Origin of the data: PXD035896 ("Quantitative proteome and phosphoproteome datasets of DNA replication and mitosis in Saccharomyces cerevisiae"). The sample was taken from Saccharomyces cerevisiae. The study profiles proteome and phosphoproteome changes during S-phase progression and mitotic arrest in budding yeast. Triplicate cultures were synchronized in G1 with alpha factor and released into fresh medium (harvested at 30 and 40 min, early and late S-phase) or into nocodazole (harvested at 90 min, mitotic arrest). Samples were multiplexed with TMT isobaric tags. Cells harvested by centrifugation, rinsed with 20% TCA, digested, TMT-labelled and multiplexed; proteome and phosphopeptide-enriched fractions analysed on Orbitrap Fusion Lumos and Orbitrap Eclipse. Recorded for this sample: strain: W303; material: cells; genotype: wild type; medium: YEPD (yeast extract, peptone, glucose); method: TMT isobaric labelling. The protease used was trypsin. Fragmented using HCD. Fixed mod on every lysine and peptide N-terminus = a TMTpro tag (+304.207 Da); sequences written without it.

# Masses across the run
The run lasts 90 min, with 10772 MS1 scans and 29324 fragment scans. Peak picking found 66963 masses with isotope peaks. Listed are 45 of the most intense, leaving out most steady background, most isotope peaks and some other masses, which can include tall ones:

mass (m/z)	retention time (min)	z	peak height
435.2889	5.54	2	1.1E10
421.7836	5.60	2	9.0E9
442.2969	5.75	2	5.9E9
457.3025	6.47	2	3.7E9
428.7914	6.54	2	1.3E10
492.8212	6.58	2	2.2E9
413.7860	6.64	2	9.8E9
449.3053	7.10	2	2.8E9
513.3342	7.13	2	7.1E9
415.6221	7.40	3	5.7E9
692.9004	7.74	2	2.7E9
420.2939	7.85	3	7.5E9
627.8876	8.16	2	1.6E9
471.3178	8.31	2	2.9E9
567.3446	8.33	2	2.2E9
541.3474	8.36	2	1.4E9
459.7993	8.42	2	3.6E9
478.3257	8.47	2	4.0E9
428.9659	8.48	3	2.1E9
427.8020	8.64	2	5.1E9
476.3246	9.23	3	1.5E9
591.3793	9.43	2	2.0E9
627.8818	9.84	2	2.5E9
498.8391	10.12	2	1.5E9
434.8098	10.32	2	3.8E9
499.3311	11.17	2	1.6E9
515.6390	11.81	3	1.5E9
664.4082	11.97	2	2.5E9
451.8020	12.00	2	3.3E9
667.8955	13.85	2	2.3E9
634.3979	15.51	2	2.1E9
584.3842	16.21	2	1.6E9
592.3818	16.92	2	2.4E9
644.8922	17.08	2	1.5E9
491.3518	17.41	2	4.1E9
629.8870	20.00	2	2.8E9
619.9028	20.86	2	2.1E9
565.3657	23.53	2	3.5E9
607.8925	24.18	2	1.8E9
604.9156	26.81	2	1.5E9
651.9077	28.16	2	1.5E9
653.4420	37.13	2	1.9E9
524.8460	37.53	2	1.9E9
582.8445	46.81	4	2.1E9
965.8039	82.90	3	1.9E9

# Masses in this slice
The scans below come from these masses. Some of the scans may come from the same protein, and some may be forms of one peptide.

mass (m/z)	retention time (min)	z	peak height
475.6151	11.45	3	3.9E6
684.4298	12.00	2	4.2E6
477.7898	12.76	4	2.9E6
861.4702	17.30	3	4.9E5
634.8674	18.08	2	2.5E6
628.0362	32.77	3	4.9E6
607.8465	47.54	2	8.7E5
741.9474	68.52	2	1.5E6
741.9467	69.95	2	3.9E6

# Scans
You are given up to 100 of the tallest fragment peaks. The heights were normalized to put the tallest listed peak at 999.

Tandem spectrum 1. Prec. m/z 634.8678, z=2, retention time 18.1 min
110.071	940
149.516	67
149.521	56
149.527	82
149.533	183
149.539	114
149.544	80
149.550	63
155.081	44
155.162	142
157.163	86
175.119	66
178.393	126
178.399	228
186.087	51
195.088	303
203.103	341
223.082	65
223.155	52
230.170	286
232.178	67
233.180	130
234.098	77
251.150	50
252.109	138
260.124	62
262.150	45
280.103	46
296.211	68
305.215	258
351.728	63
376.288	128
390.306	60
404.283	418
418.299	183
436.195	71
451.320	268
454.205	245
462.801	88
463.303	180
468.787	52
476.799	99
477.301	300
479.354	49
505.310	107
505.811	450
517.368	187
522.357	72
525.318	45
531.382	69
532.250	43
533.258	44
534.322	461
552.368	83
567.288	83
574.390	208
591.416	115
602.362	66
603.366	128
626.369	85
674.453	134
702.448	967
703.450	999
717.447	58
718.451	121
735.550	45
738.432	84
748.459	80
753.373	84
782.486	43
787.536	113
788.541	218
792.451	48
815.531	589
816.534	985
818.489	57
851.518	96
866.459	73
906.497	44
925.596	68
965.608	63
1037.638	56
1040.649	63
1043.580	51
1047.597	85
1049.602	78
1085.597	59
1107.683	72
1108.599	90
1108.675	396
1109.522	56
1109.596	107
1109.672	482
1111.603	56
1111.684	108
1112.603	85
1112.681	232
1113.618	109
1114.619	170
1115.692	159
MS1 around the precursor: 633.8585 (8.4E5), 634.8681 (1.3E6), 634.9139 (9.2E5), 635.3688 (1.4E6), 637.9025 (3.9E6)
Possible identities:
- VLGQLHGGPS, 99%
Annotation: 110.07 imm(H), 203.10 y2, 252.11 int(HGG), 260.12 y3, 305.22 cleaved tag, 376.29 a1, 404.28 b1, 436.20 y5-18, 454.21 y5, 476.80 b6^2+, 505.31 b7^2+, 517.37 b2, 567.29 y6, 574.39 b3, 674.45 a4, 702.45 b4, 787.54 a5, 815.53 b5, 1049.60 b8-17

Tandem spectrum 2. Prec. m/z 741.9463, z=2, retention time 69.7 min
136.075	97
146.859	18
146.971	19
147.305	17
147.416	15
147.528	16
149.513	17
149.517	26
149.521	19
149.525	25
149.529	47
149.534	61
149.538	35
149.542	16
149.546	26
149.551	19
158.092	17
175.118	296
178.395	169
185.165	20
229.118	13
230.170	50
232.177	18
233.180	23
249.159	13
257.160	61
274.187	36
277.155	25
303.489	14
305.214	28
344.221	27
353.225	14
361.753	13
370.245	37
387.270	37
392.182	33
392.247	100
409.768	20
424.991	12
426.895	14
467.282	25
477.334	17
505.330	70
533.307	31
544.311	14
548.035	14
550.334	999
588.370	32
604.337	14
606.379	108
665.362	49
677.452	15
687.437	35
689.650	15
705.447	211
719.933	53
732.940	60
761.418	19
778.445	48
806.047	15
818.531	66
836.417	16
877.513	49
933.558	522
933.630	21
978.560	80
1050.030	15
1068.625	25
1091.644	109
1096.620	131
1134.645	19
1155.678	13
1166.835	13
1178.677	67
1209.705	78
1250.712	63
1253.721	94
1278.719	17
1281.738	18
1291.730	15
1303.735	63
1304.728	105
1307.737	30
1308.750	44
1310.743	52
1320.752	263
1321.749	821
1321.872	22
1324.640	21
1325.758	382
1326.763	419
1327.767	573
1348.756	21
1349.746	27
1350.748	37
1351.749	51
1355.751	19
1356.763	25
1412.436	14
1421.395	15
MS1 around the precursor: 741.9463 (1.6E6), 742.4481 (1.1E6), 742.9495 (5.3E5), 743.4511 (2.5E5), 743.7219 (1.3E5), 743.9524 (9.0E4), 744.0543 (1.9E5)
Possible identities:
- SLTVLDYLVR, 99%
Annotation: 136.08 imm(Y), 158.09 y1-17, 175.12 y1, 229.12 int(LD), 249.16 int(YL-28), 257.16 y2-17, 274.19 y2, 277.16 int(YL), 305.21 cleaved tag, 370.25 y3-17, 387.27 y3, 392.18 int(LDY), 392.25 b1, 477.33 a2, 505.33 b2, 533.31 y4-17, 550.33 y4, 588.37 b3-18, 606.38 b3, 665.36 y5, 677.45 a4, 687.44 b4-18, 705.45 b4, 732.94 parent-18^2+, 761.42 y6-17, 778.45 y6, 818.53 b5, 877.51 y7, 933.56 b6, 978.56 y8, 1068.63 a7, 1091.64 y9, 1096.62 b7, 1209.71 b8

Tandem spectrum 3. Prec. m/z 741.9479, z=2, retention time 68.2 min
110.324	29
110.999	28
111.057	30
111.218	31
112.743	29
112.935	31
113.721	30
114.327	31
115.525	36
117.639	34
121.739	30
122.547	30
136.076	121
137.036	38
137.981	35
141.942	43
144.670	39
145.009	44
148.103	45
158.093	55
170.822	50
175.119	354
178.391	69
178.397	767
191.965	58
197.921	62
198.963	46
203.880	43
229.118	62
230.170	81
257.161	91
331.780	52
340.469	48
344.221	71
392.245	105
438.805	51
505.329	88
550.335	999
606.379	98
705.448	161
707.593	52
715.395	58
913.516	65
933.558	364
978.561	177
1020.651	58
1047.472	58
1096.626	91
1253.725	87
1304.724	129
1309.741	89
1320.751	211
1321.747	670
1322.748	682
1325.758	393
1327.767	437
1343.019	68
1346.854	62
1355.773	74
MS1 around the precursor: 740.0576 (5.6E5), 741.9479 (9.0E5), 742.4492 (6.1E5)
The same precursor as scan 2, but 2 min earlier. Shared peaks include scan 2's b2, b3, b4, b6, b7, y1, y4 and y8.
Possible identities:
- SLTVLDYLVR, 99%
Annotation: 136.08 imm(Y), 158.09 y1-17, 175.12 y1, 257.16 y2-17, 392.25 b1, 505.33 b2, 550.34 y4, 606.38 b3, 705.45 b4, 933.56 b6, 978.56 y8, 1096.63 b7

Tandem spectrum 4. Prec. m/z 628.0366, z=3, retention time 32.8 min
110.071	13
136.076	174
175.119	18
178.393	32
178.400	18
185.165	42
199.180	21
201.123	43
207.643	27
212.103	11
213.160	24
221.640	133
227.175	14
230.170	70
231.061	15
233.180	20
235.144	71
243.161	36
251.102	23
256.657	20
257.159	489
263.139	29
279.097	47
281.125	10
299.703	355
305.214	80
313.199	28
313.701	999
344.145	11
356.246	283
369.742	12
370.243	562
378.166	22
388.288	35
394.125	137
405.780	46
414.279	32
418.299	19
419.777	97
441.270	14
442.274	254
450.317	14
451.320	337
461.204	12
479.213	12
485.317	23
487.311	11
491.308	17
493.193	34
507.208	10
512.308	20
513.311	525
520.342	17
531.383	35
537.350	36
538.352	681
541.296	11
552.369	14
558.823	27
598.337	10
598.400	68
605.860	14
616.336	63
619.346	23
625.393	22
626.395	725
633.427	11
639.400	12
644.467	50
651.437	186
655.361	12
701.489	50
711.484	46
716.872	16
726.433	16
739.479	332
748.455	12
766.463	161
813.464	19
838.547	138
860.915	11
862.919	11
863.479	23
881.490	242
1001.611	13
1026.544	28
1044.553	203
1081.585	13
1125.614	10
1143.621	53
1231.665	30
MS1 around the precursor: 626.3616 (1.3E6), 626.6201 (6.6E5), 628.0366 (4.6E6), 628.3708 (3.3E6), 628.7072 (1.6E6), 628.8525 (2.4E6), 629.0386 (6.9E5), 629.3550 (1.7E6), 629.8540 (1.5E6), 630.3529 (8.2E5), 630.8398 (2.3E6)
Possible identities:
- HALIVYDDLSK, 99%
Annotation: 110.07 imm(H), 136.08 imm(Y), 185.17 int(IV-28), 199.18 int(LI-28), 201.12 int(LS), 213.16 int(IV), 221.64 b1^2+, 227.18 int(LI), 231.06 int(DD), 235.14 int(VY-28), 251.10 int(YD-28), 257.16 b2^2+, 263.14 int(VY), 279.10 int(YD), 305.21 cleaved tag, 313.70 b3^2+, 344.15 int(DDL), 370.24 b4^2+, 378.17 int(VYD), 394.13 int(YDD), 414.28 a1, 419.78 b5^2+, 442.27 b1, 451.32 y1, 485.32 a2, 493.19 int(VYDD), 507.21 int(YDDL), 513.31 b2, 520.34 y2-18, 538.35 y2, 558.82 b7^2+, 598.40 a3, 616.34 b8^2+, 626.40 b3, 633.43 y3-18, 651.44 y3, 711.48 a4, 739.48 b4, 748.46 y4-18, 766.46 y4, 838.55 b5, 863.48 y5-18, 881.49 y5, 1001.61 b6, 1026.54 y6-18, 1044.55 y6, 1125.61 y7-18, 1143.62 y7, 1231.67 b8

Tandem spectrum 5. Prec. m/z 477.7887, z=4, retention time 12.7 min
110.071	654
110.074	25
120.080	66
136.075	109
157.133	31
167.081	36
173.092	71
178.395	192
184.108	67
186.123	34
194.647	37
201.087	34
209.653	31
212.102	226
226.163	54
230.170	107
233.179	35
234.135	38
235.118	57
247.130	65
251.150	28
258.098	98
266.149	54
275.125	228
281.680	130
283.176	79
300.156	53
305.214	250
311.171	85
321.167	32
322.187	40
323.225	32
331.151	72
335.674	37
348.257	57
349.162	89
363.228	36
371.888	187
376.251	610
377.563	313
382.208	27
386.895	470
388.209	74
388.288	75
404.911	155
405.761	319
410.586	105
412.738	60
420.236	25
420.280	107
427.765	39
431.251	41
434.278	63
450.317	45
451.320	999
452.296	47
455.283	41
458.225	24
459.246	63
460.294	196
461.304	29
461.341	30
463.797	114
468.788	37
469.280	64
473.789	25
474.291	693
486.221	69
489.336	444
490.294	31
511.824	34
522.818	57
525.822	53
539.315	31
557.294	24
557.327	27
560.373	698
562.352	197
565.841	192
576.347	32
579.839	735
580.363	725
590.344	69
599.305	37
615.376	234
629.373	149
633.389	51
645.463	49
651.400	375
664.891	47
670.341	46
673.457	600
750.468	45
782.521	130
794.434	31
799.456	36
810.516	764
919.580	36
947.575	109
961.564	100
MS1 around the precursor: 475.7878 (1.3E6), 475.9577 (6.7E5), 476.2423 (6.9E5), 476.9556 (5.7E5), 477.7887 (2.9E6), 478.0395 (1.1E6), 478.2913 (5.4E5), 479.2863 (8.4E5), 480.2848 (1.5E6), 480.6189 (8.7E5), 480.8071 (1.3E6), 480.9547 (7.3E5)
Possible identities:
- AIAIHHPNVAEK, 99%
Annotation: 110.07 imm(H), 173.09 int(AE-28), 184.11 int(PN-28), 201.09 int(AE), 212.10 int(PN), 226.16 y1^2+, 235.12 int(HP), 247.13 int(HH-28), 251.15 int(IH), 275.13 int(HH), 281.68 y2-18^2+, 300.16 int(VAE), 305.21 cleaved tag, 311.17 int(PNV), 322.19 int(AIH), 348.26 a1, 349.16 int(HPN), 376.25 b1, 382.21 int(PNVA), 386.90 b8^3+, 388.21 int(IHH), 405.76 b5^2+, 451.32 y1, 459.25 int(AIHH), 461.34 a2, 474.29 b6^2+, 486.22 int(HHPN), 489.34 b2, 522.82 b7^2+, 560.37 b3, 562.35 y2-18, 579.84 b8^2+, 580.36 y2, 629.37 b9^2+, 633.39 y3-18, 645.46 a4, 651.40 y3, 664.89 b10^2+, 673.46 b4, 750.47 y4, 782.52 a5, 810.52 b5, 919.58 a6, 947.58 b6, 961.56 y6

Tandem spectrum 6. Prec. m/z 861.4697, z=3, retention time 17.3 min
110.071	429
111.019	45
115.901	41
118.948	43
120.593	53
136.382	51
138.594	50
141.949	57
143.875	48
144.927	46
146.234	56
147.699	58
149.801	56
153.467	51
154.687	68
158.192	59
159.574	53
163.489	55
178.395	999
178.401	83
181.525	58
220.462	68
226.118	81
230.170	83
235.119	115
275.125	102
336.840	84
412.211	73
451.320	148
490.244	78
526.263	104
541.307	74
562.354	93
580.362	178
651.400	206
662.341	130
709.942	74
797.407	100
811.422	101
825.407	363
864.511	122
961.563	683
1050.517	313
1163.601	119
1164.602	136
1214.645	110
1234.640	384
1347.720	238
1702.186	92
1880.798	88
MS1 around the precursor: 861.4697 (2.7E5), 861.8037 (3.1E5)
Against scan 5, the neutral mass is about 674.26 Da heavier. The peaks in common include that scan's y1, y2, y3 and y6. Moved by the same mass, divided by the ion's charge: that scan's b1 to 1050.52 (b7 here), b2 to 1163.60 (b8 here), b3 to 1234.64 (b9 here), b4 to 1347.72 (b10 here), b6^2+ to 811.42 (b12^2+ here).
Possible identities:
- DQNYPGAIAIHHPNVAEK, 99%
Annotation: 110.07 imm(H), 226.12 int(PGA), 235.12 int(HP), 275.13 int(HH), 451.32 y1, 541.31 y7-17^2+, 562.35 y2-18, 580.36 y2, 651.40 y3, 662.34 b3, 797.41 a4, 811.42 b12^2+, 825.41 b4, 864.51 y5, 961.56 y6, 1050.52 b7, 1163.60 b8, 1164.60 b8 isotope, 1234.64 b9, 1347.72 b10

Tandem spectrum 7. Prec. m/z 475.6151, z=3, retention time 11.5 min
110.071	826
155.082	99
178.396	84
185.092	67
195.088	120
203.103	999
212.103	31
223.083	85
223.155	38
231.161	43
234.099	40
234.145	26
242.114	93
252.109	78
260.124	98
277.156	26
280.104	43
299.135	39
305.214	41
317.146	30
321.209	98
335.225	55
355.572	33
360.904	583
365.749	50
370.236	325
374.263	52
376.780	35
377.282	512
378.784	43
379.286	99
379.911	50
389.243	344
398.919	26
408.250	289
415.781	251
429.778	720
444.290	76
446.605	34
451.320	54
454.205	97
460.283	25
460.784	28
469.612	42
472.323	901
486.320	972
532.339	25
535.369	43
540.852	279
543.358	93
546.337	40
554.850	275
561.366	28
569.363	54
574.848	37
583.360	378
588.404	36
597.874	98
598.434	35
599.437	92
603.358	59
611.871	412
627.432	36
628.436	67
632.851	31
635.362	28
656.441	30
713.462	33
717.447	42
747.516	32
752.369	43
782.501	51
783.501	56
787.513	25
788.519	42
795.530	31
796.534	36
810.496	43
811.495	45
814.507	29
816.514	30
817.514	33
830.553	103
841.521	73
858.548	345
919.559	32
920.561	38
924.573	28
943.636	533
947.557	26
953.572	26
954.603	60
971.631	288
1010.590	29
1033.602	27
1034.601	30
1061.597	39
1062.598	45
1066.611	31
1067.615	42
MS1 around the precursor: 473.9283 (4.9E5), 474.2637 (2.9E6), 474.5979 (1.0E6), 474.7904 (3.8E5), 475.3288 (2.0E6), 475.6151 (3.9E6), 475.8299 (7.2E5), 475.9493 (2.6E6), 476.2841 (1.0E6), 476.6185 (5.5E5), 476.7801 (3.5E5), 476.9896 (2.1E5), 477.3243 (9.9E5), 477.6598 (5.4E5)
Compared with scan 1, this peptide measures about 156.10 Da heavier. The peaks in common include scan 1's y2, y3 and y5. Shifted by that mass, divided by the ion's charge: that scan's b4 to 858.55 (b5 here), b5 to 971.63 (b6 here), b6^2+ to 554.85 (b7^2+ here), b7^2+ to 583.36 (b8^2+ here).
Possible identities:
- RVLGQLHGGPS, 99%
Annotation: 110.07 imm(H), 155.08 int(GP), 185.09 y2-18, 195.09 int(HG), 203.10 y2, 212.10 int(GGP), 231.16 b1^2+, 242.11 y3-18, 252.11 int(HGG), 260.12 y3, 299.14 y4-18, 305.21 cleaved tag, 317.15 y4, 365.75 b4^2+, 429.78 b5^2+, 454.21 y5, 469.61 parent-18^3+, 486.32 b6^2+, 543.36 b2-17, 546.34 b7-17^2+, 554.85 b7^2+, 574.85 b8-17^2+, 583.36 b8^2+, 603.36 b9-17^2+, 611.87 b9^2+, 656.44 b3-17, 713.46 b4-17, 752.37 y8, 830.55 a5, 841.52 b5-17, 858.55 b5, 943.64 a6, 954.60 b6-17, 971.63 b6

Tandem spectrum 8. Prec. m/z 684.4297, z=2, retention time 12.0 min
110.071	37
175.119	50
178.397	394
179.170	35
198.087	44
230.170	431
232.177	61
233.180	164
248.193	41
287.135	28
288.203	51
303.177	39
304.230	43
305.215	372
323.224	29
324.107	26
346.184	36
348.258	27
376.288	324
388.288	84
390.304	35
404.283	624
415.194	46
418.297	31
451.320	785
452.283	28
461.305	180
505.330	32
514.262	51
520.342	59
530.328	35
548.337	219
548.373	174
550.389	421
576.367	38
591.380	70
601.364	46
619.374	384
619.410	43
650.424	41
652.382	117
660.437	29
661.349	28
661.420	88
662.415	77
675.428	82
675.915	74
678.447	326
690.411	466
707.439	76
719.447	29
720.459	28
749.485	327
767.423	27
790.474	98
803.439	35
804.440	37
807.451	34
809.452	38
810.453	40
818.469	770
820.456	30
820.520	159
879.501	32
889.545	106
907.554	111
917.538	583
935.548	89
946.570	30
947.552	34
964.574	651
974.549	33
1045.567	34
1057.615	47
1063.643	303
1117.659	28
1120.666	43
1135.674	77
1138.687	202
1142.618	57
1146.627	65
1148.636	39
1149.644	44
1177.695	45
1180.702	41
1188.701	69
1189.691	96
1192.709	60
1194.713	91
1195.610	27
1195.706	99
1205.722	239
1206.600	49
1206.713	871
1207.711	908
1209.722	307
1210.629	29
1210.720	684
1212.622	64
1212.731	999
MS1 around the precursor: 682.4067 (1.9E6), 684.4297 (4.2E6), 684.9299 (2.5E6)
Possible identities:
- VGSAAQVK, 99%
Annotation: 287.14 int(GSAA), 305.22 cleaved tag, 376.29 a1, 404.28 b1, 451.32 y1, 461.31 b2, 520.34 a3, 530.33 b3-18, 548.34 b3, 550.39 y2, 591.38 a4, 601.36 b4-18, 619.37 b4, 660.44 y3-18, 661.42 y3-17, 662.42 a5, 675.43 parent-18^2+, 675.92 parent-17^2+, 678.45 y3, 690.41 b5, 749.49 y4, 790.47 a6, 818.47 b6, 820.52 y5, 889.55 y6-18, 907.55 y6, 917.54 b7, 946.57 y7-18, 947.55 y7-17, 964.57 y7

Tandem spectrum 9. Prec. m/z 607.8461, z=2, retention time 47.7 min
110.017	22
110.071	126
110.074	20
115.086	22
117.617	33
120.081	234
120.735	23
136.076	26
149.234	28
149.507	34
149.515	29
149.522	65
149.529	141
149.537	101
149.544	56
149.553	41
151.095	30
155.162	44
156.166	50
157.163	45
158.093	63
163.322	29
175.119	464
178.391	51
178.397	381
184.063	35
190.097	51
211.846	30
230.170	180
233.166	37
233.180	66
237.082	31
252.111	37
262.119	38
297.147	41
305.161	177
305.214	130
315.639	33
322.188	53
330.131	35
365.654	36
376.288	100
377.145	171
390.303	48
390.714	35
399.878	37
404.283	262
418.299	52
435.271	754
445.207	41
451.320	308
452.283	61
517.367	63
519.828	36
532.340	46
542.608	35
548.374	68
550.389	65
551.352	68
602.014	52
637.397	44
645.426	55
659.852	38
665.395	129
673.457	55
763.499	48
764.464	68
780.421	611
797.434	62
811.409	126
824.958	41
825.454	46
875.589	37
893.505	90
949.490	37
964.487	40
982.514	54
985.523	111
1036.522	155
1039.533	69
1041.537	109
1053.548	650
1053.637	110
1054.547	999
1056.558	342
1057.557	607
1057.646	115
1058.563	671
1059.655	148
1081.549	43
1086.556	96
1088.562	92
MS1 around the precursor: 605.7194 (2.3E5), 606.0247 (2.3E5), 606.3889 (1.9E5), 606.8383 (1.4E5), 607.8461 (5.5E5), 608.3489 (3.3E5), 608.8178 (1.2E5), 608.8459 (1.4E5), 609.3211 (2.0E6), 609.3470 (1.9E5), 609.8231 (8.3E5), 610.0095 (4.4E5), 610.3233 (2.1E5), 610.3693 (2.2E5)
Possible identities:
- VFNDIFR, 98%
Annotation: 120.08 imm(F), 158.09 y1-17, 175.12 y1, 305.16 y2-17, 305.21 cleaved tag, 322.19 y2, 376.29 a1, 377.15 int(FND), 404.28 b1, 435.27 y3, 551.35 b2, 637.40 a3, 665.40 b3, 780.42 b4, 811.41 y6, 893.51 b5

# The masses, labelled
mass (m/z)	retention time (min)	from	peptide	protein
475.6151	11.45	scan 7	RVLGQLHGGPS	Protease 1 (P15636) of Achromobacter lyticus, a contaminant
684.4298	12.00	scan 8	VGSAAQVK	ATP1
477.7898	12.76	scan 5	AIAIHHPNVAEK	Protease 1 (P15636) of Achromobacter lyticus, a contaminant
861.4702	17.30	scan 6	DQNYPGAIAIHHPNVAEK	Protease 1 (P15636) of Achromobacter lyticus, a contaminant
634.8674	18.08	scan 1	VLGQLHGGPS	Protease 1 (P15636) of Achromobacter lyticus, a contaminant
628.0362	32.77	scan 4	HALIVYDDLSK	ATP1
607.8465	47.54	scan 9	VFNDIFR	NTF2
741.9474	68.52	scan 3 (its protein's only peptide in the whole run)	SLTVLDYLVR	ENT2 (rests on one peptide)
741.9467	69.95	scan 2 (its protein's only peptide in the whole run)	SLTVLDYLVR	ENT2 (rests on one peptide)

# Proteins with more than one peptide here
- Scans 1, 5, 6 and 7: 4 peptides of Protease 1 (P15636, Achromobacter lyticus), a common contaminant. These scans cover residues 343-360 and 409-419 of its 653 residues.
- Scans 4 and 8: 2 peptides of ATP synthase subunit alpha, mitochondrial (ATP1, P07251). These scans cover residues 300-310 and 411-418 of its 545 residues.